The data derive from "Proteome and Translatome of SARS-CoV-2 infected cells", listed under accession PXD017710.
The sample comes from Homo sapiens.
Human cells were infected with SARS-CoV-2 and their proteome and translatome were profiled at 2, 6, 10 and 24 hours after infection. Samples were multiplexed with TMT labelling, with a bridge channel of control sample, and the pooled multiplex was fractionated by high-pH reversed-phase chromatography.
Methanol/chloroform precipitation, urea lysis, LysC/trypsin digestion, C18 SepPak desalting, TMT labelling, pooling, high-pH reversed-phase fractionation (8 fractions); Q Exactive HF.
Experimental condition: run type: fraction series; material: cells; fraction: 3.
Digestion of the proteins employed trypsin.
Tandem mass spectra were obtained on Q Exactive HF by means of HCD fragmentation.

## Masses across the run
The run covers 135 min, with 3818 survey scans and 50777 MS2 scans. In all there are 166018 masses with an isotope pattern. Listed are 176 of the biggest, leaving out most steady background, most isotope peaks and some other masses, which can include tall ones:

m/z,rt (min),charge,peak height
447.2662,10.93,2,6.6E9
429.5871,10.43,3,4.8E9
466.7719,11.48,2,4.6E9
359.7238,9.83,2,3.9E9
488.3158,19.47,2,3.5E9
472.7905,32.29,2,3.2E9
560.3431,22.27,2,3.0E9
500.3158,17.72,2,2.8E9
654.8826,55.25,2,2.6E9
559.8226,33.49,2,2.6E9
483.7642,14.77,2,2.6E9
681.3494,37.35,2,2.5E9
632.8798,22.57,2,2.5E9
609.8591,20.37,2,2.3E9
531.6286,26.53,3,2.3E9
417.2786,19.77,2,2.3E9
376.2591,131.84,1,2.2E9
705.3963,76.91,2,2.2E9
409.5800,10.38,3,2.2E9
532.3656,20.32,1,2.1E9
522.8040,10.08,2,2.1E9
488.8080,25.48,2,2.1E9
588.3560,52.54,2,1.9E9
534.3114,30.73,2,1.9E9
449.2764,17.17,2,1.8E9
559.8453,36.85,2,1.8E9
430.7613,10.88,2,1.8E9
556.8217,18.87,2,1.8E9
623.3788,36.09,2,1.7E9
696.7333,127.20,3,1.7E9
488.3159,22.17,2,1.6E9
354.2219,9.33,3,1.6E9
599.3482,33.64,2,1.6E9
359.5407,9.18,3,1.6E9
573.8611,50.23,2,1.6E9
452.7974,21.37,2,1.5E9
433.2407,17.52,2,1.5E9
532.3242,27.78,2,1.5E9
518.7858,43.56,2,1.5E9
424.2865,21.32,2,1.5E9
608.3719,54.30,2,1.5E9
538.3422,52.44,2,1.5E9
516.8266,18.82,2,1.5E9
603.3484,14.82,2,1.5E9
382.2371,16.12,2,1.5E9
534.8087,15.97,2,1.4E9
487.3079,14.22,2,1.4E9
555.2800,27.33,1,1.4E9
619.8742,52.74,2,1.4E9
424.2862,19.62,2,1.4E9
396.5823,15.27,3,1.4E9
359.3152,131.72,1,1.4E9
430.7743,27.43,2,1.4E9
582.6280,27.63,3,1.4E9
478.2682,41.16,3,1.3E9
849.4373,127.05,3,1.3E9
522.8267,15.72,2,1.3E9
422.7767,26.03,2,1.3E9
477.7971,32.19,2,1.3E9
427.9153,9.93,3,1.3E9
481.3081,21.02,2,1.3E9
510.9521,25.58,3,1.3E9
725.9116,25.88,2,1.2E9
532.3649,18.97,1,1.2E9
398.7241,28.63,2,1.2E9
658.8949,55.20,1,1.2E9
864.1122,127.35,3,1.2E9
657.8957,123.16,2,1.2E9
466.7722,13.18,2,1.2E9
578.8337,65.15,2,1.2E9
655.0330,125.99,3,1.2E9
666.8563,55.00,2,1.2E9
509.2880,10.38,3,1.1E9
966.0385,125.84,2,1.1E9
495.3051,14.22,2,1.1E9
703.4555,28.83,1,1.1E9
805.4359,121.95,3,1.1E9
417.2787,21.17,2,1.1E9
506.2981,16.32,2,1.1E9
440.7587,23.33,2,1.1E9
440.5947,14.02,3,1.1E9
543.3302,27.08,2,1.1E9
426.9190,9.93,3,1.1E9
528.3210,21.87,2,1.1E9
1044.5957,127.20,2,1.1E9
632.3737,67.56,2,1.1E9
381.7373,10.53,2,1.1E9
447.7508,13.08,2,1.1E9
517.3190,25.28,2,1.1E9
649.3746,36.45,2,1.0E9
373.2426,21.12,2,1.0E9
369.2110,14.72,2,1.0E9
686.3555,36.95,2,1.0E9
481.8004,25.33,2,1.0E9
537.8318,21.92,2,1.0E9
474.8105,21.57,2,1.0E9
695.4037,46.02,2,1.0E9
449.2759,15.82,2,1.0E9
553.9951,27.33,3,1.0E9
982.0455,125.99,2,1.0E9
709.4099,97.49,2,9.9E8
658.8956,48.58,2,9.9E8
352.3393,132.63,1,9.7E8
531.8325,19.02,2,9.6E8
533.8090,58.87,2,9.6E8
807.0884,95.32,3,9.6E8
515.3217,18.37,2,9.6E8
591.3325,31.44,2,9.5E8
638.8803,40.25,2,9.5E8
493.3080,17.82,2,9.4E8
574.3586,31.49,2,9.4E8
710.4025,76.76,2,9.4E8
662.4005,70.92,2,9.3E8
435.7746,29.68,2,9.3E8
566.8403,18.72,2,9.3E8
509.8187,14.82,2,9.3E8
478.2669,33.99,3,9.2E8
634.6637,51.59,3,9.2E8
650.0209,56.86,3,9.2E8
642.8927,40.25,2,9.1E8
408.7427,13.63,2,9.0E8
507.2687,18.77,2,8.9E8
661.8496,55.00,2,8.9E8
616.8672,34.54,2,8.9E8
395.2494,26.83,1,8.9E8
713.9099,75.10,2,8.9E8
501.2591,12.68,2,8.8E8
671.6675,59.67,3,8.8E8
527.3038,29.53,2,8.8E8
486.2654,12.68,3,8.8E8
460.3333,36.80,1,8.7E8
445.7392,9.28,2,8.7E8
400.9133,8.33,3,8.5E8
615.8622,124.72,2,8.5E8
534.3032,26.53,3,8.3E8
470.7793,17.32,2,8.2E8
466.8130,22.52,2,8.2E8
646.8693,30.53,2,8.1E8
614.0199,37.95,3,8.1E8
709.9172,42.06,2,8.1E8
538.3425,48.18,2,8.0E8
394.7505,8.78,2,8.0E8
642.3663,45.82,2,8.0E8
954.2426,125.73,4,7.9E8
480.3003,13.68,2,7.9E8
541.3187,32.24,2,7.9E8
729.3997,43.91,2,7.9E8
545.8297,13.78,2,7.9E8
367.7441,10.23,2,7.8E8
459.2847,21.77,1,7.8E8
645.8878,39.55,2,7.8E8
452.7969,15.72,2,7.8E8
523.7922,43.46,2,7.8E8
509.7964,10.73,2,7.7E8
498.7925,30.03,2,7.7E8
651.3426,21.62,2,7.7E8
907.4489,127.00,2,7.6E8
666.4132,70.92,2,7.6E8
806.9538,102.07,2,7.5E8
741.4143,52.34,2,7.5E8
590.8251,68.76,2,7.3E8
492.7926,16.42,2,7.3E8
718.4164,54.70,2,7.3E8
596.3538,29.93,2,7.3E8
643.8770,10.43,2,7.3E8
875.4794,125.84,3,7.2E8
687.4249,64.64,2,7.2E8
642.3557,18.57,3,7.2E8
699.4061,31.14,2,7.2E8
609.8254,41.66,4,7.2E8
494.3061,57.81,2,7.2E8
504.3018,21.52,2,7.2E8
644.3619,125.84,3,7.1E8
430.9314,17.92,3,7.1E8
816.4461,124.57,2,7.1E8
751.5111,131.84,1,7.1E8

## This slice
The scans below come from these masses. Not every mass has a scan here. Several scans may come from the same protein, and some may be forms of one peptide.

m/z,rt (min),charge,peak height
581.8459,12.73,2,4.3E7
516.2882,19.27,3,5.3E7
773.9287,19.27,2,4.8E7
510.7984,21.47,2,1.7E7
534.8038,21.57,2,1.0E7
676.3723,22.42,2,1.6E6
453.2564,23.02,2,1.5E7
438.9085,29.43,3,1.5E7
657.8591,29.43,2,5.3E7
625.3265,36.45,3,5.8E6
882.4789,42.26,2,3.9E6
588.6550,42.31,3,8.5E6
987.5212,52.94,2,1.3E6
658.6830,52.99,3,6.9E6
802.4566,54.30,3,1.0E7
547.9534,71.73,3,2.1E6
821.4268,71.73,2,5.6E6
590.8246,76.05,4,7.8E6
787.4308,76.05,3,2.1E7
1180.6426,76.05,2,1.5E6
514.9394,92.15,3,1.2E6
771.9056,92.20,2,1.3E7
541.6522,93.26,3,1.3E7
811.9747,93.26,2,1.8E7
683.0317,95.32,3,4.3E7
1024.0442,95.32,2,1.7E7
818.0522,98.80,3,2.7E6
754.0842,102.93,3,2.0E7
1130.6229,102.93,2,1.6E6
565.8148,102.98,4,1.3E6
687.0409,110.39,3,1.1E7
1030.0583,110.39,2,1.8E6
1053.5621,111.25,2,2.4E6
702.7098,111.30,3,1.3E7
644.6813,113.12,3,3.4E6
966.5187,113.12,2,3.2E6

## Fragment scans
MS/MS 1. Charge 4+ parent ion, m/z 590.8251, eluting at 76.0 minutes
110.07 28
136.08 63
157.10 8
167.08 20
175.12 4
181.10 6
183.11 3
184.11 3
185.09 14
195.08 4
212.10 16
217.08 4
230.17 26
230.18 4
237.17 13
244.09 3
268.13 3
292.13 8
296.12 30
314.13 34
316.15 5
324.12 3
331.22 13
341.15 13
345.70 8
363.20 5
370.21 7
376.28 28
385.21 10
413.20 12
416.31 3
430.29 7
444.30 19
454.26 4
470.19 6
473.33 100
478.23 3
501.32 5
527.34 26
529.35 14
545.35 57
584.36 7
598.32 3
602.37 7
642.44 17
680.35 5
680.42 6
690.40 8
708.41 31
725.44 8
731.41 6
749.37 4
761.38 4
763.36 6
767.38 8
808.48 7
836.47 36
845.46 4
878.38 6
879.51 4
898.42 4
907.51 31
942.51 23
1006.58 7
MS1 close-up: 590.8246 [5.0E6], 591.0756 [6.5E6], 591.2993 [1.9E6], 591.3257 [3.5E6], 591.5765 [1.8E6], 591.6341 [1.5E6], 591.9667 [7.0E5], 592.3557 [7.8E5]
Matched peaks:
* 376.28 = y1 +K(tmt)
* 473.33 = y2 +P
* 237.17 = y2²⁺
* 602.37 = y3 +E
* 731.41 = y4 +E
* 845.46 = y5 +N
* 942.51 = y6 +P
* 331.22 = b1 +(tmt)-T
* 444.30 = b2 +I
* 545.35 = b3 +T
* 708.41 = b4 +Y
* 836.47 = b5 +Q
* 907.51 = b6 +A
* 1006.58 = b7 +V
* 584.36 = y3-H2O
* 527.34 = b3-H2O
* 690.40 = b4-H2O
* 416.31 = a2
* 680.42 = a4
* 808.48 = a5
* 879.51 = a6
* 157.10 = int(PS-CO)
* 167.08 = int(PS-H2O)
* 184.11 = int(PN-CO)
* 185.09 = int(PS)
* 212.10 = int(PN)
* 217.08 = int(SE)
* 244.09 = int(NE)
* 292.13 = int(YQ)
* 296.12 = int(PSE-H2O)
* 314.13 = int(PSE)
* 316.15 = int(SEV)
* 341.15 = int(PNE)
* 413.20 = int(VPSE)
* 470.19 = int(PNEE)
* 136.08 = imm Y
* 230.17 = cleaved tag
Candidates, best first:
1. (tmt)-TITYQAVPSEVPNEEPK(tmt) | 99%

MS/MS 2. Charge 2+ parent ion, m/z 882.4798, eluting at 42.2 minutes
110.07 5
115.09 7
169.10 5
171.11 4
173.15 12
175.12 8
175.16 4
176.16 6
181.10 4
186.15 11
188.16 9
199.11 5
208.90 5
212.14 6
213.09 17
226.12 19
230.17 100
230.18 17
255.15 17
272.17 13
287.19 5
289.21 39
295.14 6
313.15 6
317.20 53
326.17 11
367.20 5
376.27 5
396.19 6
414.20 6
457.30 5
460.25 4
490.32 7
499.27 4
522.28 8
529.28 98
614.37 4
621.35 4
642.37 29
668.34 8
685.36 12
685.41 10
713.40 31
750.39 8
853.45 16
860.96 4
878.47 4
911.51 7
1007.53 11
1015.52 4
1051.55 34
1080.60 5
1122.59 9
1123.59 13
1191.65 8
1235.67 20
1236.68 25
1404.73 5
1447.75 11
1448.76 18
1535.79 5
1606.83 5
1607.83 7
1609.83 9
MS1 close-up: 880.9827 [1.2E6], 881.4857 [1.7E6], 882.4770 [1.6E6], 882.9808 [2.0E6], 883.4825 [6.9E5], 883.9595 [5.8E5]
Matched peaks:
* 175.12 = y1 +R
* 272.17 = y2 +P
* 460.25 = y4 +ST
* 685.36 = y6 +PQ
* 853.45 = y8 +PA
* 1051.55 = y10 +PT
* 1122.59 = y11 +A
* 1235.67 = y12 +L
* 1447.75 = y14 +PD
* 317.20 = b1 +(tmt)-S
* 529.28 = b3 +PD
* 642.37 = b4 +L
* 713.40 = b5 +A
* 911.51 = b7 +PT
* 255.15 = y2-NH3
* 668.34 = y6-NH3
* 289.21 = a1
* 614.37 = a4
* 685.41 = a5
* 169.10 = int(AP)
* 171.11 = int(PT-CO)
* 181.10 = int(PT-H2O)
* 199.11 = int(PT)
* 213.09 = int(PD)
* 226.12 = int(PQ)
* 295.14 = int(PQS-H2O)
* 313.15 = int(PQS)
* 326.17 = int(PDL)
* 367.20 = int(APTP)
* 414.20 = int(PQST)
* 230.17 = cleaved tag
* 1123.59 = y11+i
* 1236.68 = y12+i
* 1448.76 = y14+i
Candidates, best first:
1. (tmt)-SPDLAPTPAPQSTPR | 99%

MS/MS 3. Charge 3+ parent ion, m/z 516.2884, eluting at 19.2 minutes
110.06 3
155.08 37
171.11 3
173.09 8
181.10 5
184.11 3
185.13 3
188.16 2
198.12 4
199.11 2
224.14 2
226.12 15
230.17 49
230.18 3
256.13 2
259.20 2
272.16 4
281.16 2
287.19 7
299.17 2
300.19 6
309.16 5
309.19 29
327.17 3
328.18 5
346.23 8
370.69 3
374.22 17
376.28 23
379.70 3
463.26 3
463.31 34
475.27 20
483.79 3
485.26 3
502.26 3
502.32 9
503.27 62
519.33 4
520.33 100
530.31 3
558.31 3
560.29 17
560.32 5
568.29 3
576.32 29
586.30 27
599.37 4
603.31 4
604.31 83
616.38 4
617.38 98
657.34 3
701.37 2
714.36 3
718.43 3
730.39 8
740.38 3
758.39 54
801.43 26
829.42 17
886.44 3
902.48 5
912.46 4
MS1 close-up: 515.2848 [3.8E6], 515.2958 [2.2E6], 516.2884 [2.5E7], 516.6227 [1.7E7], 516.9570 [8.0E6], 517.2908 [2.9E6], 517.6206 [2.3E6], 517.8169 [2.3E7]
Matched peaks:
* 376.28 = y1 +K(tmt)
* 463.31 = y2 +S
* 520.33 = y3 +G
* 617.38 = y4 +P
* 309.19 = y4²⁺
* 718.43 = y5 +T
* 287.19 = b1 +(tmt)-G
* 374.22 = b2 +S
* 503.27 = b3 +E
* 604.31 = b4 +T
* 701.37 = b5 +P
* 758.39 = b6 +G
* 829.42 = b7 +A
* 502.32 = y3-H2O
* 599.37 = y4-H2O
* 300.19 = y4-H2O²⁺
* 463.26 = y8-H2O²⁺
* 485.26 = b3-H2O
* 586.30 = b4-H2O
* 740.38 = b6-H2O
* 912.46 = b8-H2O
* 259.20 = a1
* 346.23 = a2
* 475.27 = a3
* 576.32 = a4
* 730.39 = a6
* 801.43 = a7
* 155.08 = int(PG)
* 171.11 = int(TP-CO)
* 173.09 = int(AT)
* 181.10 = int(TP-H2O)
* 199.11 = int(TP)
* 226.12 = int(PGA)
* 256.13 = int(TPG)
* 327.17 = int(TPGA)
* 230.17 = cleaved tag
Candidates, best first:
1. (tmt)-GSETPGATPGSK(tmt) | 99%

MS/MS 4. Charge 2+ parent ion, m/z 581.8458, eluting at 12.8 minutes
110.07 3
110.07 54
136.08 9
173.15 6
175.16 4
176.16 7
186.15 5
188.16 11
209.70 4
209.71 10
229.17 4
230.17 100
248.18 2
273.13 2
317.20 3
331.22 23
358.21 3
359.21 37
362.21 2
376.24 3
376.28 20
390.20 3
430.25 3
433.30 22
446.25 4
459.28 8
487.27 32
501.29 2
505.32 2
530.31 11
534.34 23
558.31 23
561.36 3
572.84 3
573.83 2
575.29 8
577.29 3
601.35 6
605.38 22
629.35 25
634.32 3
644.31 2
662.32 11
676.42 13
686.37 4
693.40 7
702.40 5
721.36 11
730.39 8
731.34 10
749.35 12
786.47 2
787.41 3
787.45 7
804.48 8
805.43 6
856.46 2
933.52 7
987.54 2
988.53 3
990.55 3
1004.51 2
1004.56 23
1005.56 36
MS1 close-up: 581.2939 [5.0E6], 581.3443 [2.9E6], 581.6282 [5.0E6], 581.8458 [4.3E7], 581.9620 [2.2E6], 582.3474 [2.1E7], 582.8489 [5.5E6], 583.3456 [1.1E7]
Matched peaks:
* 376.28 = y1 +K(tmt)
* 433.30 = y2 +G
* 534.34 = y3 +T
* 605.38 = y4 +A
* 676.42 = y5 +A
* 804.48 = y6 +Q
* 359.21 = b1 +(tmt)-E
* 487.27 = b2 +Q
* 558.31 = b3 +A
* 629.35 = b4 +A
* 730.39 = b5 +T
* 787.41 = b6 +G
* 786.47 = y6-H2O
* 787.45 = y6-NH3
* 331.22 = a1
* 459.28 = a2
* 530.31 = a3
* 601.35 = a4
* 702.40 = a5
* 572.84 = parent-H2O²⁺
* 230.17 = cleaved tag
Candidates, best first:
1. (tmt)-EQAATGK(tmt) | 99%

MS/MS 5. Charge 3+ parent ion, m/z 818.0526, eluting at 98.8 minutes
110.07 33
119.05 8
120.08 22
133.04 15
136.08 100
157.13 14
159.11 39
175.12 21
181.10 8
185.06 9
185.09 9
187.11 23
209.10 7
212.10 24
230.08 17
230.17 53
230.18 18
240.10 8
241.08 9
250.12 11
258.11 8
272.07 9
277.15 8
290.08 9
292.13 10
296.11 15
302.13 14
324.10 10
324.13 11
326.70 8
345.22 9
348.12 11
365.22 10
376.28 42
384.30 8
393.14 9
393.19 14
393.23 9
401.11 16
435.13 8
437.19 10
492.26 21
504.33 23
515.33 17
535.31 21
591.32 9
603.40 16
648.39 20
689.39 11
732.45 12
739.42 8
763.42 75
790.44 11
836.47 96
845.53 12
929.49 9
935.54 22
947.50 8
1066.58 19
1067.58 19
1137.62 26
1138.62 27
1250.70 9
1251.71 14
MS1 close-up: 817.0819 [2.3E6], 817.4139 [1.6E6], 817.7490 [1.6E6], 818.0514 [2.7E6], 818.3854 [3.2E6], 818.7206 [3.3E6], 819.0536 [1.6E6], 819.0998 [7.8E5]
Matched peaks: no ion series assigned
Candidates, best first: no peptide assigned
Part of the spectrum fits: (tmt)-YAAIDPSM(ox)VSAEELEVQK(tmt), charge 3, m/z 818.77; its peaks: y1 376.28, y2 504.33, b3 535.31, y3 603.40, b4 648.39, y4 732.45, b5 763.42, y5 845.53, b7 947.50

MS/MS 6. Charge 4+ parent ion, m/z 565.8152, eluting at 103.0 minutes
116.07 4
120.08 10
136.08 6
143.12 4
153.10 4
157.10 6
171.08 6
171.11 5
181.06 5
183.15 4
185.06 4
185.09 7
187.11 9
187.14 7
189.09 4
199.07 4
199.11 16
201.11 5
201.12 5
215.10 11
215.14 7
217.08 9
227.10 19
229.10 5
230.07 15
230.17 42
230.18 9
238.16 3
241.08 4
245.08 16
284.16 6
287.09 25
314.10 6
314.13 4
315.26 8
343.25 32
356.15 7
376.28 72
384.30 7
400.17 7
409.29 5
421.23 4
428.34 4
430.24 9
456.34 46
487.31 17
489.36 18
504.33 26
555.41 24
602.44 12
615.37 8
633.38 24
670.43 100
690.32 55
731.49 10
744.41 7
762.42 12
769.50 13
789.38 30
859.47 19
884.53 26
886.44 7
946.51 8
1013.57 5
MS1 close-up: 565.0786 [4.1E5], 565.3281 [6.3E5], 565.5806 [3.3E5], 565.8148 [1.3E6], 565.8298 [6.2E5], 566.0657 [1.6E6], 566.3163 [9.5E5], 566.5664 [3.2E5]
Matched peaks:
* 376.28 = y1 +K(tmt)
* 504.33 = y2 +Q
* 633.38 = y3 +E
* 762.42 = y4 +E
* 859.47 = y5 +P
* 430.24 = y5²⁺
* 946.51 = y6 +S
* 343.25 = b1 +(tmt)-L
* 456.34 = b2 +L
* 555.41 = b3 +V
* 670.43 = b4 +D
* 769.50 = b5 +V
* 884.53 = b6 +D
* 1013.57 = b7 +E
* 487.31 = y2-NH3
* 615.37 = y3-H2O
* 744.41 = y4-H2O
* 421.23 = y5-H2O²⁺
* 315.26 = a1
* 428.34 = a2
* 157.10 = int(SP-CO)
* 171.08 = int(ST-H2O)
* 185.09 = int(SP)
* 187.11 = int(VD-CO)
* 187.14 = int(TL-CO)
* 189.09 = int(ST)
* 199.07 = int(ES-H2O)
* 199.11 = int(PE-CO)
* 201.12 = int(LS)
* 215.10 = int(VD)
* 215.14 = int(TL)
* 217.08 = int(ES)
* 227.10 = int(PE)
* 245.08 = int(DE)
* 314.13 = int(SPE)
* 356.15 = int(PEE)
* 230.17 = cleaved tag
Candidates, best first:
1. (tmt)-LLVDVDESTLSPEEQK(tmt) | 99%

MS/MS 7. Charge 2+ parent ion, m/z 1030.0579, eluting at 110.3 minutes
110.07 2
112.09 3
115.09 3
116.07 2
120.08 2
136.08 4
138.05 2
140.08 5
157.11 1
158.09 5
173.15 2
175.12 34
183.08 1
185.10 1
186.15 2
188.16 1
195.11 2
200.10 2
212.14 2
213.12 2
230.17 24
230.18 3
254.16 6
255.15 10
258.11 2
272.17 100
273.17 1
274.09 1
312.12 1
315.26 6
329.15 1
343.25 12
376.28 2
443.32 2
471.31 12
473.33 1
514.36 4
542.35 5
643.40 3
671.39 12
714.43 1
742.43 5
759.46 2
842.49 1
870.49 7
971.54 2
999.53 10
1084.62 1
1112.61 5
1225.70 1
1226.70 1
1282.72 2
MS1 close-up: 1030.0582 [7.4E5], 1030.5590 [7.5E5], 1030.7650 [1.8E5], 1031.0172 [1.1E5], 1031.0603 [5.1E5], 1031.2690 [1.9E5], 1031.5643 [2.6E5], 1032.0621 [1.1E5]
Matched peaks:
* 175.12 = y1 +R
* 272.17 = y2 +P
* 343.25 = b1 +(tmt)-L
* 471.31 = b2 +Q
* 542.35 = b3 +A
* 671.39 = b4 +E
* 742.43 = b5 +A
* 870.49 = b6 +Q
* 999.53 = b7 +E
* 1112.61 = b8 +L
* 1225.70 = b9 +L
* 1282.72 = b10 +G
* 157.11 = y1-H2O
* 158.09 = y1-NH3
* 254.16 = y2-H2O
* 255.15 = y2-NH3
* 315.26 = a1
* 443.32 = a2
* 514.36 = a3
* 643.40 = a4
* 714.43 = a5
* 842.49 = a6
* 971.54 = a7
* 1084.62 = a8
* 200.10 = int(QA)
* 258.11 = int(QE)
* 329.15 = int(QAE)
* 112.09 = imm R-NH3
* 136.08 = imm Y
* 230.17 = cleaved tag
* 1226.70 = b9+i
Candidates, best first:
1. (tmt)-LQAEAQELLGYQVDPR | 99%

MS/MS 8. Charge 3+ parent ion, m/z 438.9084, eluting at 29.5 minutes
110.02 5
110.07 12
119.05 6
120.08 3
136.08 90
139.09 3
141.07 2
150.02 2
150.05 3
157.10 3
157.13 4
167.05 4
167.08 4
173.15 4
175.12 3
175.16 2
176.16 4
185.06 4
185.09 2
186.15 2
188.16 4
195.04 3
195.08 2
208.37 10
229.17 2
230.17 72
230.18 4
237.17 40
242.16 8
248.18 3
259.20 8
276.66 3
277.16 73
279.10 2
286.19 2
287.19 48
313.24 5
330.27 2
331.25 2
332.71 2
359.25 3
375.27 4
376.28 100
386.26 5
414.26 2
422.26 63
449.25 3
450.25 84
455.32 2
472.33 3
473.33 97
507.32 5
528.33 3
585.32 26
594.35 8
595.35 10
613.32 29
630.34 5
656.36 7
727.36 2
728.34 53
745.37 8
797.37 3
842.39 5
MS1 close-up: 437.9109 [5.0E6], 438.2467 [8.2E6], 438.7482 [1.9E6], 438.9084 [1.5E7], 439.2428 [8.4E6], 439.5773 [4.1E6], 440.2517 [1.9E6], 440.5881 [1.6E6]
Matched peaks:
* 376.28 = y1 +K(tmt)
* 473.33 = y2 +P
* 237.17 = y2²⁺
* 287.19 = b1 +(tmt)-G
* 450.25 = b2 +Y
* 613.32 = b3 +Y
* 728.34 = b4 +D
* 842.39 = b5 +N
* 359.25 = y1-NH3
* 455.32 = y2-H2O
* 259.20 = a1
* 422.26 = a2
* 585.32 = a3
* 279.10 = int(YD)
* 136.08 = imm Y
* 230.17 = cleaved tag
Candidates, best first:
1. (tmt)-GYYDNPK(tmt) | 99%

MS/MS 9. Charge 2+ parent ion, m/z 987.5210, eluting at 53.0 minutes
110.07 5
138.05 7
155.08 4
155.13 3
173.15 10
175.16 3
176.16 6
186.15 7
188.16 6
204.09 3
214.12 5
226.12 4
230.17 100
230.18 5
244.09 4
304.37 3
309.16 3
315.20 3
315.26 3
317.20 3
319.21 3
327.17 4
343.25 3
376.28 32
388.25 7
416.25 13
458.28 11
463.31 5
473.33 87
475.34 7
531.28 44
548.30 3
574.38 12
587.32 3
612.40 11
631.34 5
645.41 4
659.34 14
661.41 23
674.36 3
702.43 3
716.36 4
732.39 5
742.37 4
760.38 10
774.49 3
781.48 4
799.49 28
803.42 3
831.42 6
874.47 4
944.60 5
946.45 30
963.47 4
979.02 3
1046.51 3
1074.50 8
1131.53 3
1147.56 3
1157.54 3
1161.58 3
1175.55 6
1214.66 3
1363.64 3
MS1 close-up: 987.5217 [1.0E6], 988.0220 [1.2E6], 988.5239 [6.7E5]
Matched peaks:
* 376.28 = y1 +K(tmt)
* 473.33 = y2 +P
* 574.38 = y3 +T
* 645.41 = y4 +A
* 702.43 = y5 +G
* 799.49 = y6 +P
* 1214.66 = y10
* 416.25 = b1 +(tmt)-W
* 531.28 = b2 +D
* 659.34 = b3 +Q
* 760.38 = b4 +T
* 831.42 = b5 +A
* 946.45 = b6 +D
* 1074.50 = b7 +Q
* 1175.55 = b8 +T
* 781.48 = y6-H2O
* 742.37 = b4-H2O
* 1157.54 = b8-H2O
* 388.25 = a1
* 631.34 = a3
* 732.39 = a4
* 803.42 = a5
* 1046.51 = a7
* 1147.56 = a8
* 155.08 = int(PG)
* 226.12 = int(PGA)
* 244.09 = int(DQ)
* 309.16 = int(QTP-H2O)
* 327.17 = int(QTP)
* 230.17 = cleaved tag
Candidates, best first:
1. (tmt)-WDQTADQTPGATPK(tmt) | 99%

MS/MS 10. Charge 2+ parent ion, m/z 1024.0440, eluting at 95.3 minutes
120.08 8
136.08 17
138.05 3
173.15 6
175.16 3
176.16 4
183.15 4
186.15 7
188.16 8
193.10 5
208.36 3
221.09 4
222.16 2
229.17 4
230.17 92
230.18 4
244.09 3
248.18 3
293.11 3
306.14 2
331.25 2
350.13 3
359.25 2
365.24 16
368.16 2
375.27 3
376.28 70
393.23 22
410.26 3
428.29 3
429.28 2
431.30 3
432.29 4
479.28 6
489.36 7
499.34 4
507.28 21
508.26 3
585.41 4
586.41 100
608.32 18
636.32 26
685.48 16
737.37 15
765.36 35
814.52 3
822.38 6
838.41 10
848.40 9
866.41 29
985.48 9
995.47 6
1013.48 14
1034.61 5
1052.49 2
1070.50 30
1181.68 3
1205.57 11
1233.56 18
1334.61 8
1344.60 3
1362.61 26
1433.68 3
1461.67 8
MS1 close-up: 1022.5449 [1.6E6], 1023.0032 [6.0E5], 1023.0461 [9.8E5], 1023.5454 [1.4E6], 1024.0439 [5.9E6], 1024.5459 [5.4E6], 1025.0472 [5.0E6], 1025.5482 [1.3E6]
Matched peaks:
* 376.28 = y1 +K(tmt)
* 489.36 = y2 +I
* 586.41 = y3 +P
* 685.48 = y4 +V
* 814.52 = y5 +E
* 1034.61 = y7 +GY
* 1181.68 = y8 +F
* 393.23 = b1 +(tmt)-Y
* 507.28 = b2 +N
* 636.32 = b3 +E
* 765.36 = b4 +E
* 866.41 = b5 +T
* 1013.48 = b6 +F
* 1070.50 = b7 +G
* 1233.56 = b8 +Y
* 1362.61 = b9 +E
* 1461.67 = b10 +V
* 359.25 = y1-NH3
* 848.40 = b5-H2O
* 995.47 = b6-H2O
* 1052.49 = b7-H2O
* 1344.60 = b9-H2O
* 365.24 = a1
* 479.28 = a2
* 608.32 = a3
* 737.37 = a4
* 838.41 = a5
* 985.48 = a6
* 1205.57 = a8
* 1334.61 = a9
* 1433.68 = a10
* 193.10 = int(GY-CO)
* 221.09 = int(GY)
* 244.09 = int(NE)
* 293.11 = int(YE)
* 306.14 = int(TFG)
* 350.13 = int(GYE)
* 368.16 = int(FGY)
* 120.08 = imm F
* 136.08 = imm Y
* 230.17 = cleaved tag
Candidates, best first:
1. (tmt)-YNEETFGYEVPIK(tmt) | 99%

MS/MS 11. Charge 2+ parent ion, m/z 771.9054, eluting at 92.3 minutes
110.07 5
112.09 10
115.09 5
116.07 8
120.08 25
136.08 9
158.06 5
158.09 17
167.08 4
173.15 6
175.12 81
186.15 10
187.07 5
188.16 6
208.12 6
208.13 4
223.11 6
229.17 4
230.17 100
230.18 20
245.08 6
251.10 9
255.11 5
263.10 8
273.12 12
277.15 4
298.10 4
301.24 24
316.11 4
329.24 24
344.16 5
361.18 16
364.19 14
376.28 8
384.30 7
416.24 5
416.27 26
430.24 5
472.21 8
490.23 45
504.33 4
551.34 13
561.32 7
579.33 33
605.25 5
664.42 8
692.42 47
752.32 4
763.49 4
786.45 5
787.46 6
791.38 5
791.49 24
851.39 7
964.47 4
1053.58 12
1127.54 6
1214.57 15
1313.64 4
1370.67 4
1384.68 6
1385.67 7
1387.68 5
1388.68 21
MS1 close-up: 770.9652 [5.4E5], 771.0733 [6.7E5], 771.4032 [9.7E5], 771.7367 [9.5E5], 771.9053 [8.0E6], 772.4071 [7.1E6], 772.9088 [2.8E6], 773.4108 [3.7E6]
Matched peaks:
* 175.12 = y1 +R
* 361.18 = y3 +AD
* 490.23 = y4 +E
* 605.25 = y5 +D
* 752.32 = y6 +F
* 851.39 = y7 +V
* 964.47 = y8 +L
* 1127.54 = y9 +Y
* 1214.57 = y10 +S
* 329.24 = b1 +(tmt)-V
* 416.27 = b2 +S
* 579.33 = b3 +Y
* 692.42 = b4 +L
* 791.49 = b5 +V
* 1053.58 = b7 +FD
* 158.09 = y1-NH3
* 273.12 = y2-NH3
* 344.16 = y3-NH3
* 472.21 = y4-H2O
* 561.32 = b3-H2O
* 301.24 = a1
* 551.34 = a3
* 664.42 = a4
* 763.49 = a5
* 187.07 = int(AD)
* 223.11 = int(SY-CO)
* 245.08 = int(DE)
* 251.10 = int(SY)
* 263.10 = int(FD)
* 277.15 = int(YL)
* 298.10 = int(DEA-H2O)
* 316.11 = int(DEA)
* 364.19 = int(SYL)
* 112.09 = imm R-NH3
* 120.08 = imm F
* 136.08 = imm Y
* 230.17 = cleaved tag
Candidates, best first:
1. (tmt)-VSYLVFDEADR | 99%

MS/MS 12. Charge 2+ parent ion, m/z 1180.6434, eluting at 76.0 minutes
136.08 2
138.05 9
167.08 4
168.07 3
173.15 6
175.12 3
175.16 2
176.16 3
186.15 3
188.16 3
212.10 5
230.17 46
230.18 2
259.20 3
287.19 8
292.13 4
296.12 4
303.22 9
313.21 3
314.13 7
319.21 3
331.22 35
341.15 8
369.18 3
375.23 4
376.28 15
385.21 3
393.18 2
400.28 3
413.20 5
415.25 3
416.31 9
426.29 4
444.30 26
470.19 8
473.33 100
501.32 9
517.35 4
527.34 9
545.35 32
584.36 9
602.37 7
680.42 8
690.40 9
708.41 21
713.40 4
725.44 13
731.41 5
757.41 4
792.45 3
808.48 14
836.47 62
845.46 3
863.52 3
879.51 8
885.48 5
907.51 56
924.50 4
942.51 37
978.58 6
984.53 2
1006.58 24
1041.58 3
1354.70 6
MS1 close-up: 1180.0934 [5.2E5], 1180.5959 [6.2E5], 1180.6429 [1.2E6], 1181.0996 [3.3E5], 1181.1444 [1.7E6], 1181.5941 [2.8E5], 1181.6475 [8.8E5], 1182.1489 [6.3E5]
The same neutral mass as scan 1, at another charge and at about the same time. Shared peaks include scan 1's b6, b7, y1, y2, y3, y4, y5 and y6.
Matched peaks:
* 376.28 = y1 +K(tmt)
* 473.33 = y2 +P
* 602.37 = y3 +E
* 731.41 = y4 +E
* 845.46 = y5 +N
* 942.51 = y6 +P
* 1041.58 = y7 +V
* 1354.70 = y10 +PSE
* 331.22 = b1 +(tmt)-T
* 444.30 = b2 +I
* 545.35 = b3 +T
* 708.41 = b4 +Y
* 836.47 = b5 +Q
* 907.51 = b6 +A
* 1006.58 = b7 +V
* 584.36 = y3-H2O
* 713.40 = y4-H2O
* 924.50 = y6-H2O
* 426.29 = b2-H2O
* 527.34 = b3-H2O
* 690.40 = b4-H2O
* 303.22 = a1
* 416.31 = a2
* 517.35 = a3
* 680.42 = a4
* 808.48 = a5
* 879.51 = a6
* 978.58 = a7
* 212.10 = int(PN)
* 292.13 = int(YQ)
* 296.12 = int(PSE-H2O)
* 314.13 = int(PSE)
* 341.15 = int(PNE)
* 393.18 = int(TYQ)
* 413.20 = int(VPSE)
* 470.19 = int(PNEE)
* 136.08 = imm Y
* 230.17 = cleaved tag
Candidates, best first:
1. (tmt)-TITYQAVPSEVPNEEPK(tmt) | 99%

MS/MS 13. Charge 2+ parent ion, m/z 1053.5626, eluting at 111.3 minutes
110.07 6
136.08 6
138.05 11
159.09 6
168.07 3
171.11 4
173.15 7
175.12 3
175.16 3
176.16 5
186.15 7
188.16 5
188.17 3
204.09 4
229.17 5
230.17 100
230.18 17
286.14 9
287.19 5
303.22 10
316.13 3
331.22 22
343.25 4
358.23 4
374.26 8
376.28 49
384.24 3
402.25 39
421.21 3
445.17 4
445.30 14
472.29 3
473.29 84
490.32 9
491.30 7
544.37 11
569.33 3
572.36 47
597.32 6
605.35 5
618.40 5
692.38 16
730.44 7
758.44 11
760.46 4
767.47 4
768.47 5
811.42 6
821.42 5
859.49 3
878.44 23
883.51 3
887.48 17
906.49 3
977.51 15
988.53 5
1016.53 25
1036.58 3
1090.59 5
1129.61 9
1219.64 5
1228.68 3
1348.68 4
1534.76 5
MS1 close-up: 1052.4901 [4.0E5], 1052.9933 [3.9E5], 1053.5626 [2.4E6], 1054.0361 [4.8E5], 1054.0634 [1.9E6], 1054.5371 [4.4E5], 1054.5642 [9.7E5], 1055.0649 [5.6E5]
Matched peaks:
* 376.28 = y1 +K(tmt)
* 491.30 = y2 +D
* 605.35 = y3 +N
* 692.38 = y4 +S
* 821.42 = y5 +E
* 878.44 = y6 +G
* 977.51 = y7 +V
* 1090.59 = y8 +I
* 1219.64 = y9 +E
* 1348.68 = y10 +E
* 1534.76 = y11 +W
* 331.22 = b1 +(tmt)-T
* 402.25 = b2 +A
* 473.29 = b3 +A
* 572.36 = b4 +V
* 758.44 = b5 +W
* 887.48 = b6 +E
* 1016.53 = b7 +E
* 1129.61 = b8 +I
* 1228.68 = b9 +V
* 384.24 = b2-H2O
* 303.22 = a1
* 374.26 = a2
* 445.30 = a3
* 544.37 = a4
* 730.44 = a5
* 859.49 = a6
* 988.53 = a7
* 171.11 = int(AV)
* 286.14 = int(VGE)
* 316.13 = int(WE)
* 445.17 = int(WEE)
* 159.09 = imm W
* 230.17 = cleaved tag
Candidates, best first:
1. (tmt)-TAAVWEEIVGESNDK(tmt) | 99%

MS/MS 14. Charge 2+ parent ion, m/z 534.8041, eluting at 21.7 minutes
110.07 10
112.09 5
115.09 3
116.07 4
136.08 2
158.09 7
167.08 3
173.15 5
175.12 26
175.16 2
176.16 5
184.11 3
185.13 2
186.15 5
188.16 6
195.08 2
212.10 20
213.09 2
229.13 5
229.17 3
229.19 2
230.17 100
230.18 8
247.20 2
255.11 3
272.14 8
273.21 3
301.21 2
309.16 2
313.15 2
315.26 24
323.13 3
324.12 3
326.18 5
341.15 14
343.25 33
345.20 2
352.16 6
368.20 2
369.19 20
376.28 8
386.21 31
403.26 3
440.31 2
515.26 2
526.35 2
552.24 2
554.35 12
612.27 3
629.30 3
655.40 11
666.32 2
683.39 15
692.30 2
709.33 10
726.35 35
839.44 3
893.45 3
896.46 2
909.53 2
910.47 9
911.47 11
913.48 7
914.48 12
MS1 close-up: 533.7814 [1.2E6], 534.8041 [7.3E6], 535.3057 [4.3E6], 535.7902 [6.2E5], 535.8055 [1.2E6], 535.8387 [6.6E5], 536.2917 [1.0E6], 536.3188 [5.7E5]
Matched peaks:
* 175.12 = y1 +R
* 386.21 = y3 +PN
* 515.26 = y4 +E
* 629.30 = y5 +N
* 726.35 = y6 +P
* 343.25 = b1 +(tmt)-L
* 440.31 = b2 +P
* 554.35 = b3 +N
* 683.39 = b4 +E
* 158.09 = y1-NH3
* 272.14 = y2-NH3
* 368.20 = y3-H2O
* 369.19 = y3-NH3
* 612.27 = y5-NH3
* 709.33 = y6-NH3
* 315.26 = a1
* 526.35 = a3
* 655.40 = a4
* 184.11 = int(PN-CO)
* 212.10 = int(PN)
* 323.13 = int(PNE-H2O)
* 341.15 = int(PNE)
* 552.24 = int(PNEPN)
* 112.09 = imm R-NH3
* 230.17 = cleaved tag
Candidates, best first:
1. (tmt)-LPNEPNR | 99%

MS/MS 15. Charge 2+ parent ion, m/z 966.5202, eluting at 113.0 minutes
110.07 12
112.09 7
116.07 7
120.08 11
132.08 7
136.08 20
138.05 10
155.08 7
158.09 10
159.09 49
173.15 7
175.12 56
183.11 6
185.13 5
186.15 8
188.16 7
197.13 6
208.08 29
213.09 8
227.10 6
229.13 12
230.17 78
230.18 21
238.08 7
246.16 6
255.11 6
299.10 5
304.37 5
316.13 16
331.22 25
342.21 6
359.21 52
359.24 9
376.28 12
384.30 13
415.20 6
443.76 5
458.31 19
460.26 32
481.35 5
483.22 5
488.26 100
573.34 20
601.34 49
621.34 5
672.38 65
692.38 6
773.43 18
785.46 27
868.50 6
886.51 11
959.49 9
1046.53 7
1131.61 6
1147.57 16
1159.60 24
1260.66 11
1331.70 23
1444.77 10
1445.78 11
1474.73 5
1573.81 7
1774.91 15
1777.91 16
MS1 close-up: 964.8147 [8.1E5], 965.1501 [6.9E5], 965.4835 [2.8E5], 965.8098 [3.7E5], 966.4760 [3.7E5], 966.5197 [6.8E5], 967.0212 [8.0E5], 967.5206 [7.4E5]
Matched peaks:
* 175.12 = y1 +R
* 246.16 = y2 +A
* 359.24 = y3 +L
* 458.31 = y4 +V
* 773.43 = y6 +WE
* 959.49 = y8 +GE
* 1046.53 = y9 +S
* 1147.57 = y10 +T
* 1260.66 = y11 +L
* 1331.70 = y12 +A
* 1444.77 = y13 +I
* 359.21 = b1 +(tmt)-E
* 488.26 = b2 +E
* 601.34 = b3 +I
* 672.38 = b4 +A
* 785.46 = b5 +L
* 886.51 = b6 +T
* 1159.60 = b9 +SGE
* 1474.73 = b11 +WE
* 158.09 = y1-NH3
* 229.13 = y2-NH3
* 342.21 = y3-NH3
* 868.50 = b6-H2O
* 331.22 = a1
* 460.26 = a2
* 573.34 = a3
* 1131.61 = a9
* 185.13 = int(IA)
* 316.13 = int(EW)
* 415.20 = int(WEV)
* 112.09 = imm R-NH3
* 159.09 = imm W
* 230.17 = cleaved tag
* 1445.78 = y13+i
Candidates, best first:
1. (tmt)-EEIALTSGEWEVLAR | 99%

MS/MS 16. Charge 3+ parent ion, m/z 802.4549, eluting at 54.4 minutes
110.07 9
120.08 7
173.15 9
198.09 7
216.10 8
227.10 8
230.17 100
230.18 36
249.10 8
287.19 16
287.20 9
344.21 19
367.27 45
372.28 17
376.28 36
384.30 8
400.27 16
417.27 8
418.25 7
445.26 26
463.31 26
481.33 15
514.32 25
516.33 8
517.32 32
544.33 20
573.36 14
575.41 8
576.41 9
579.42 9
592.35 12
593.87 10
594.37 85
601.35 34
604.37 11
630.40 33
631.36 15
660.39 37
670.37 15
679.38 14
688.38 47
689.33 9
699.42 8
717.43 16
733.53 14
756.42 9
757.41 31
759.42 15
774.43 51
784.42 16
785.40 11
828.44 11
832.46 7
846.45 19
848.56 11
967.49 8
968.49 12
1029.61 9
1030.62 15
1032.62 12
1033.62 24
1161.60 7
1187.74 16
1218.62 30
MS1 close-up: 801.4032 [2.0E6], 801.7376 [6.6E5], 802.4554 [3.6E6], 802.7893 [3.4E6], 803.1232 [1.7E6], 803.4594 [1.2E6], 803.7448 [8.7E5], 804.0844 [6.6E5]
Matched peaks:
* 376.28 = y1 +K(tmt)
* 733.53 = y2 +K(tmt)
* 367.27 = y2²⁺
* 848.56 = y3 +D
* 481.33 = y4²⁺ +I
* 1187.74 = y6 +PE
* 594.37 = y6²⁺
* 344.21 = b1 +(tmt)-N
* 445.26 = b2 +T
* 544.33 = b3 +V
* 631.36 = b4 +S
* 759.42 = b5 +Q
* 846.45 = b6 +S
* 1218.62 = b10
* 828.44 = b6-H2O
* 417.27 = a2
* 516.33 = a3
* 230.17 = cleaved tag
Candidates, best first:
1. (tmt)-NTVSQSISGDPEIDK(tmt)K(tmt) | 99%

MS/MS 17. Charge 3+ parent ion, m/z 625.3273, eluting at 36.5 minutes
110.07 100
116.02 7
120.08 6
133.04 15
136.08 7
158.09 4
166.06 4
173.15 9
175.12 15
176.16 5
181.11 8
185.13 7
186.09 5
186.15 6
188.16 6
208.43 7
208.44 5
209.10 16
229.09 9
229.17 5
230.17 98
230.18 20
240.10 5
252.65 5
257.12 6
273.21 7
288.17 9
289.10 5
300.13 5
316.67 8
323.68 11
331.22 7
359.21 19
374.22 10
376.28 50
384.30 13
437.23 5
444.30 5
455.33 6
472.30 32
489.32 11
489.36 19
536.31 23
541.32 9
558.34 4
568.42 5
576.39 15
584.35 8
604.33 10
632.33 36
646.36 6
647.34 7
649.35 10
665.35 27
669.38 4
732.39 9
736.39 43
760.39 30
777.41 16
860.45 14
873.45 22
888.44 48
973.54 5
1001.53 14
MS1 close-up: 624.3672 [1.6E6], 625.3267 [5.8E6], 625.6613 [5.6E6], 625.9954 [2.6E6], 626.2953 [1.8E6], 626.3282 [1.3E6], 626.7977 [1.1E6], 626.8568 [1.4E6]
Matched peaks:
* 376.28 = y1 +K(tmt)
* 536.31 = y2 +C(cam)
* 665.35 = y3 +E
* 736.39 = y4 +A
* 873.45 = y5 +H
* 437.23 = y5²⁺
* 359.21 = b1 +(tmt)-E
* 472.30 = b2 +L
* 632.33 = b3 +C(cam)
* 760.39 = b4 +Q
* 888.44 = b5 +Q
* 1001.53 = b6 +I
* 647.34 = y3-H2O
* 331.22 = a1
* 444.30 = a2
* 604.33 = a3
* 732.39 = a4
* 860.45 = a5
* 973.54 = a6
* 181.11 = int(HA-CO)
* 209.10 = int(HA)
* 257.12 = int(QQ)
* 289.10 = int(C(cam)Q)
* 110.07 = imm H
* 133.04 = imm C(cam)
* 230.17 = cleaved tag
Candidates, best first:
1. (tmt)-ELC(cam)QQIHAEC(cam)K(tmt) | 99%

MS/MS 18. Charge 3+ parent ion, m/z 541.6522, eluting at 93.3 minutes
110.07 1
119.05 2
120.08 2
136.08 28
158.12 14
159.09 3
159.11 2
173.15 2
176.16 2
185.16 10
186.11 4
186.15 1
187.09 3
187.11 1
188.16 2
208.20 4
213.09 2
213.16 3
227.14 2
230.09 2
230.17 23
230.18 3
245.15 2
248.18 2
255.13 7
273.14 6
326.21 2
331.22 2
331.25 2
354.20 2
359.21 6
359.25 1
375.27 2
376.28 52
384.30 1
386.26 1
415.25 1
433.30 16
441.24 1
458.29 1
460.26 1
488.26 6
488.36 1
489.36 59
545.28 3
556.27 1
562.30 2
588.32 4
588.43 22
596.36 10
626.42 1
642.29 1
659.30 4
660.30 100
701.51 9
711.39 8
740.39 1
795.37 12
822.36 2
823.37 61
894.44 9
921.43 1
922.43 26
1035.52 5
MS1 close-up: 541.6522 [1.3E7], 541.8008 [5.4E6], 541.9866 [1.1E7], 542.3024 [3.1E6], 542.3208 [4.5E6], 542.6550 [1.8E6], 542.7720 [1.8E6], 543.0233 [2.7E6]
Matched peaks:
* 376.28 = y1 +K(tmt)
* 489.36 = y2 +L
* 588.43 = y3 +V
* 701.51 = y4 +L
* 359.21 = b1 +(tmt)-E
* 488.26 = b2 +E
* 545.28 = b3 +G
* 660.30 = b4 +D
* 823.37 = b5 +Y
* 922.43 = b6 +V
* 1035.52 = b7 +L
* 359.25 = y1-NH3
* 642.29 = b4-H2O
* 331.22 = a1
* 460.26 = a2
* 795.37 = a5
* 894.44 = a6
* 185.16 = int(VL-CO)
* 213.16 = int(VL)
* 136.08 = imm Y
* 230.17 = cleaved tag
Candidates, best first:
1. (tmt)-EEGDYVLVLK(tmt) | 99%

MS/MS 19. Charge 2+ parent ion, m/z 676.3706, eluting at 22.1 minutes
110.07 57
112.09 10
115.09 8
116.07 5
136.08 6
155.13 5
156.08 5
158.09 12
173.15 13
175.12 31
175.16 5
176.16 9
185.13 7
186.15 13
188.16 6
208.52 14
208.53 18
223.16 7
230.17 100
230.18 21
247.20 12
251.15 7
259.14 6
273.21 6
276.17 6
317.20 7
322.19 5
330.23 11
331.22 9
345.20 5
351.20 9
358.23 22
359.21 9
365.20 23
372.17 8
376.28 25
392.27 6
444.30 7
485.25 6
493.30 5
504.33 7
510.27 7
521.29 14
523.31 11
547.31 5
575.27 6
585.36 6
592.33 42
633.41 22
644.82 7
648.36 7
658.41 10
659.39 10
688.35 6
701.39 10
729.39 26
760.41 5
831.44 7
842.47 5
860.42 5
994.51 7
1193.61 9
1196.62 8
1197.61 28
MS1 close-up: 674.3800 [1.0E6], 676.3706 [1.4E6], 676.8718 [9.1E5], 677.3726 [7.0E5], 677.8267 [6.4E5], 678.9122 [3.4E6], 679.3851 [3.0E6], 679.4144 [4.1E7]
Matched peaks:
* 175.12 = y1 +R
* 276.17 = y2 +T
* 510.27 = y4 +YA
* 760.41 = y6 +HI
* 831.44 = y7 +A
* 994.51 = y8 +Y
* 358.23 = b1 +(tmt)-Q
* 521.29 = b2 +Y
* 592.33 = b3 +A
* 729.39 = b4 +H
* 365.20 = b4²⁺
* 842.47 = b5 +I
* 158.09 = y1-NH3
* 259.14 = y2-NH3
* 330.23 = a1
* 493.30 = a2
* 701.39 = a4
* 322.19 = int(AHI)
* 372.17 = int(YAH)
* 485.25 = int(YAHI)
* 110.07 = imm H
* 112.09 = imm R-NH3
* 136.08 = imm Y
* 230.17 = cleaved tag
Candidates, best first:
1. (tmt)-QYAHIYATR | 99%

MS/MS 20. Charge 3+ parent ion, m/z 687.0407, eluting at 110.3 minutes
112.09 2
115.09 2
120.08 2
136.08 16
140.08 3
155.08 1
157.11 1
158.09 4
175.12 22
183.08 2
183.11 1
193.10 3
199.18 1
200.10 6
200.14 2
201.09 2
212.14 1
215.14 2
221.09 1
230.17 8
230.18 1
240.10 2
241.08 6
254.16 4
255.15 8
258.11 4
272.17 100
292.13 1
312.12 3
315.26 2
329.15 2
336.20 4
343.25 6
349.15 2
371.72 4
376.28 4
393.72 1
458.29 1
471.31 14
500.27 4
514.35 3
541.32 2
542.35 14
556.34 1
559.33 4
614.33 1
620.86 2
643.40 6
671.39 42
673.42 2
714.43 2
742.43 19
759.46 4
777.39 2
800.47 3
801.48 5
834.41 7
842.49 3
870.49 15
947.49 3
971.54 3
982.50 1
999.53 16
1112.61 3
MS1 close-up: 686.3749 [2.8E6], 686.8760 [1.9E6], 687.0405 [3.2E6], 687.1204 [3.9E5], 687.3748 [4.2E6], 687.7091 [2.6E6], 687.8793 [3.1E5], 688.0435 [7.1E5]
The same neutral mass as scan 7, at another charge and at about the same time. The peaks in common include scan 7's b3, b4, b5, b6, b7, b8, y1 and y2.
Matched peaks:
* 175.12 = y1 +R
* 272.17 = y2 +P
* 614.33 = y5 +QVD
* 777.39 = y6 +Y
* 834.41 = y7 +G
* 947.49 = y8 +L
* 343.25 = b1 +(tmt)-L
* 471.31 = b2 +Q
* 542.35 = b3 +A
* 671.39 = b4 +E
* 742.43 = b5 +A
* 870.49 = b6 +Q
* 999.53 = b7 +E
* 1112.61 = b8 +L
* 157.11 = y1-H2O
* 158.09 = y1-NH3
* 254.16 = y2-H2O
* 255.15 = y2-NH3
* 982.50 = b7-NH3
* 315.26 = a1
* 514.35 = a3
* 643.40 = a4
* 714.43 = a5
* 842.49 = a6
* 971.54 = a7
* 183.08 = int(AE-H2O)
* 193.10 = int(GY-CO)
* 200.10 = int(QA)
* 201.09 = int(AE)
* 221.09 = int(GY)
* 240.10 = int(QE-H2O)
* 258.11 = int(QE)
* 292.13 = int(YQ)
* 329.15 = int(QAE)
* 349.15 = int(GYQ)
* 112.09 = imm R-NH3
* 136.08 = imm Y
* 230.17 = cleaved tag
Candidates, best first:
1. (tmt)-LQAEAQELLGYQVDPR | 99%

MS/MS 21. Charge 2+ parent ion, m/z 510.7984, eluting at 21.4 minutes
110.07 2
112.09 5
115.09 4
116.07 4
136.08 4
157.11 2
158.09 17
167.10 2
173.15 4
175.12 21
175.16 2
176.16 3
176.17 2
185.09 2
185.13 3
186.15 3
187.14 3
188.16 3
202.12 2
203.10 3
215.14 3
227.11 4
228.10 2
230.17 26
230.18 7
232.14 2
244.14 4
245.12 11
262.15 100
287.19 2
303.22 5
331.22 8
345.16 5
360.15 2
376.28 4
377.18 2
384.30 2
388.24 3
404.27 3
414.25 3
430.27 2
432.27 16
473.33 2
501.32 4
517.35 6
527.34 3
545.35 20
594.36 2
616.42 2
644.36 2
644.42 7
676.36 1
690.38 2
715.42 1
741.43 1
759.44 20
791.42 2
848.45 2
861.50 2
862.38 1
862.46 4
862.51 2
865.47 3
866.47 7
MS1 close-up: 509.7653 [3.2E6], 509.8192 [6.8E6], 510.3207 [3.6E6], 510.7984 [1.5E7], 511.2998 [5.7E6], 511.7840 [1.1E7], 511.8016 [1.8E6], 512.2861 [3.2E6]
Matched peaks:
* 175.12 = y1 +R
* 262.15 = y2 +S
* 377.18 = y3 +D
* 690.38 = y6 +TLV
* 331.22 = b1 +(tmt)-T
* 432.27 = b2 +T
* 545.35 = b3 +L
* 644.42 = b4 +V
* 759.44 = b5 +D
* 157.11 = y1-H2O
* 158.09 = y1-NH3
* 244.14 = y2-H2O
* 245.12 = y2-NH3
* 360.15 = y3-NH3
* 414.25 = b2-H2O
* 527.34 = b3-H2O
* 741.43 = b5-H2O
* 303.22 = a1
* 404.27 = a2
* 517.35 = a3
* 616.42 = a4
* 187.14 = int(TL-CO)
* 215.14 = int(TL)
* 112.09 = imm R-NH3
* 230.17 = cleaved tag
Candidates, best first:
1. (tmt)-TTLVDSR | 99%

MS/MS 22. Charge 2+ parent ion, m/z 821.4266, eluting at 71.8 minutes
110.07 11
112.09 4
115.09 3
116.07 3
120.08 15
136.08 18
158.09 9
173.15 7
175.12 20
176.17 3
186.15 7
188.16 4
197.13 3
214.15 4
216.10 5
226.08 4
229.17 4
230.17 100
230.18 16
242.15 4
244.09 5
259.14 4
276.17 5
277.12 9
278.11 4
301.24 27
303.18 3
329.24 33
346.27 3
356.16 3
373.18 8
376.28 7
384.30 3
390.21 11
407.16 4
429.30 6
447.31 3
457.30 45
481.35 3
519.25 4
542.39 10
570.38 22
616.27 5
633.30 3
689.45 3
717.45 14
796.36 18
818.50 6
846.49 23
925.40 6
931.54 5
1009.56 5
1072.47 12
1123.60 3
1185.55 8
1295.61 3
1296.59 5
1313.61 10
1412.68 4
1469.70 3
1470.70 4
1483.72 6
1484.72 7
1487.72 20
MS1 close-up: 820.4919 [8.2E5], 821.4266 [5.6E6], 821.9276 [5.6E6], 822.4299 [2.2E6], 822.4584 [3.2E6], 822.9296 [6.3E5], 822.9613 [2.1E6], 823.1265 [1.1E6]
Matched peaks:
* 175.12 = y1 +R
* 276.17 = y2 +T
* 390.21 = y3 +N
* 519.25 = y4 +E
* 633.30 = y5 +N
* 796.36 = y6 +Y
* 925.40 = y7 +E
* 1072.47 = y8 +F
* 1185.55 = y9 +I
* 1313.61 = y10 +Q
* 329.24 = b1 +(tmt)-V
* 457.30 = b2 +Q
* 570.38 = b3 +I
* 717.45 = b4 +F
* 846.49 = b5 +E
* 1009.56 = b6 +Y
* 1123.60 = b7 +N
* 158.09 = y1-NH3
* 259.14 = y2-NH3
* 373.18 = y3-NH3
* 616.27 = y5-NH3
* 1295.61 = y10-H2O
* 1296.59 = y10-NH3
* 301.24 = a1
* 429.30 = a2
* 542.39 = a3
* 689.45 = a4
* 818.50 = a5
* 214.15 = int(QI-CO)
* 216.10 = int(NT)
* 226.08 = int(NE-H2O)
* 242.15 = int(QI)
* 244.09 = int(NE)
* 277.12 = int(FE)
* 278.11 = int(YN)
* 407.16 = int(EYN)
* 112.09 = imm R-NH3
* 120.08 = imm F
* 136.08 = imm Y
* 230.17 = cleaved tag
Candidates, best first:
1. (tmt)-VQIFEYNENTR | 99%

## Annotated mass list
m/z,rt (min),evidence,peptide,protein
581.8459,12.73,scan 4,(tmt)-EQAATGK(tmt),EIF2A
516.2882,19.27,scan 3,(tmt)-GSETPGATPGSK(tmt),SF3B1
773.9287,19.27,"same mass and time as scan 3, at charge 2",(tmt)-GSETPGATPGSK(tmt),SF3B1
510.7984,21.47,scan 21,(tmt)-TTLVDSR,SEH1L
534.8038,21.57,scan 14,(tmt)-LPNEPNR,DPP9
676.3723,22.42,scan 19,(tmt)-QYAHIYATR,POLD2
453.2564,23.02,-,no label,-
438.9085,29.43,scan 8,(tmt)-GYYDNPK(tmt),MLEC
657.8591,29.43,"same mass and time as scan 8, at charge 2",(tmt)-GYYDNPK(tmt),MLEC
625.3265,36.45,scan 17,(tmt)-ELC(cam)QQIHAEC(cam)K(tmt),DDX42
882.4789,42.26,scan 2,(tmt)-SPDLAPTPAPQSTPR,EIF2A
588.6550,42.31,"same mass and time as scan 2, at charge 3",(tmt)-SPDLAPTPAPQSTPR,EIF2A
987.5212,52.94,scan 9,(tmt)-WDQTADQTPGATPK(tmt),SF3B1
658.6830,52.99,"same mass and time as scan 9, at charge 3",(tmt)-WDQTADQTPGATPK(tmt),SF3B1
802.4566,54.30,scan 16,(tmt)-NTVSQSISGDPEIDK(tmt)K(tmt),EIF2A
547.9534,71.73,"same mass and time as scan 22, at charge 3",(tmt)-VQIFEYNENTR,SEH1L
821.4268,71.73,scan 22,(tmt)-VQIFEYNENTR,SEH1L
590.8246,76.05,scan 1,(tmt)-TITYQAVPSEVPNEEPK(tmt),EIF2A
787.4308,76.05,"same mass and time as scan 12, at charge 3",(tmt)-TITYQAVPSEVPNEEPK(tmt),EIF2A
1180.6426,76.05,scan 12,(tmt)-TITYQAVPSEVPNEEPK(tmt),EIF2A
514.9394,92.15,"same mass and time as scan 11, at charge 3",(tmt)-VSYLVFDEADR,DDX42
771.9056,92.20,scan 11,(tmt)-VSYLVFDEADR,DDX42
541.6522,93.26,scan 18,(tmt)-EEGDYVLVLK(tmt),MLEC
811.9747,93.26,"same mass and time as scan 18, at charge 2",(tmt)-EEGDYVLVLK(tmt),MLEC
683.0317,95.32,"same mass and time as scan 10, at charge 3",(tmt)-YNEETFGYEVPIK(tmt),MLEC
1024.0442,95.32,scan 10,(tmt)-YNEETFGYEVPIK(tmt),MLEC
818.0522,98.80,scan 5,no label,-
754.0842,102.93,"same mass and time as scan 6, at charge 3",(tmt)-LLVDVDESTLSPEEQK(tmt),SF3B1
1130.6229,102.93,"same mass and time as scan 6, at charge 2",(tmt)-LLVDVDESTLSPEEQK(tmt),SF3B1
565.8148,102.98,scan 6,(tmt)-LLVDVDESTLSPEEQK(tmt),SF3B1
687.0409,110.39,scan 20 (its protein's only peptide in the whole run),(tmt)-LQAEAQELLGYQVDPR,GADD45GIP1 (rests on one peptide)
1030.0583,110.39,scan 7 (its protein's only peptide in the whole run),(tmt)-LQAEAQELLGYQVDPR,GADD45GIP1 (rests on one peptide)
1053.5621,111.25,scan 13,(tmt)-TAAVWEEIVGESNDK(tmt),SEH1L
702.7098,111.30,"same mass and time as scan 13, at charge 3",(tmt)-TAAVWEEIVGESNDK(tmt),SEH1L
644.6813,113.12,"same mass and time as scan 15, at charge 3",(tmt)-EEIALTSGEWEVLAR,DPP9
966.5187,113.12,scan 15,(tmt)-EEIALTSGEWEVLAR,DPP9

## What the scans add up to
- Scans 1, 2, 4, 12 and 16: 4 peptides of Eukaryotic translation initiation factor 2A (EIF2A, Q9BY44). These scans cover residues 425-441, 506-536 and 552-558 of its 585 residues.
- Scans 3, 6 and 9: 3 peptides of Splicing factor 3B subunit 1 (SF3B1, O75533). These scans cover residues 200-213, 241-252 and 478-493 of its 1304 residues.
- Scans 8, 10 and 18: 3 peptides of Malectin (MLEC, Q14165). These scans cover residues 104-126 and 198-204 of its 292 residues.
- Scans 11 and 17: 2 peptides of ATP-dependent RNA helicase DDX42 (DDX42, Q86XP3). These scans cover residues 337-347 and 401-411 of its 938 residues.
- Scans 13, 21 and 22: 3 peptides of Nucleoporin SEH1 (SEH1L, Q96EE3). These scans cover residues 82-96, 107-113 and 197-207 of its 360 residues.
- Scans 14 and 15: 2 peptides of Dipeptidyl peptidase 9 (DPP9, Q86TI2). These scans cover residues 485-499 and 793-799 of its 863 residues.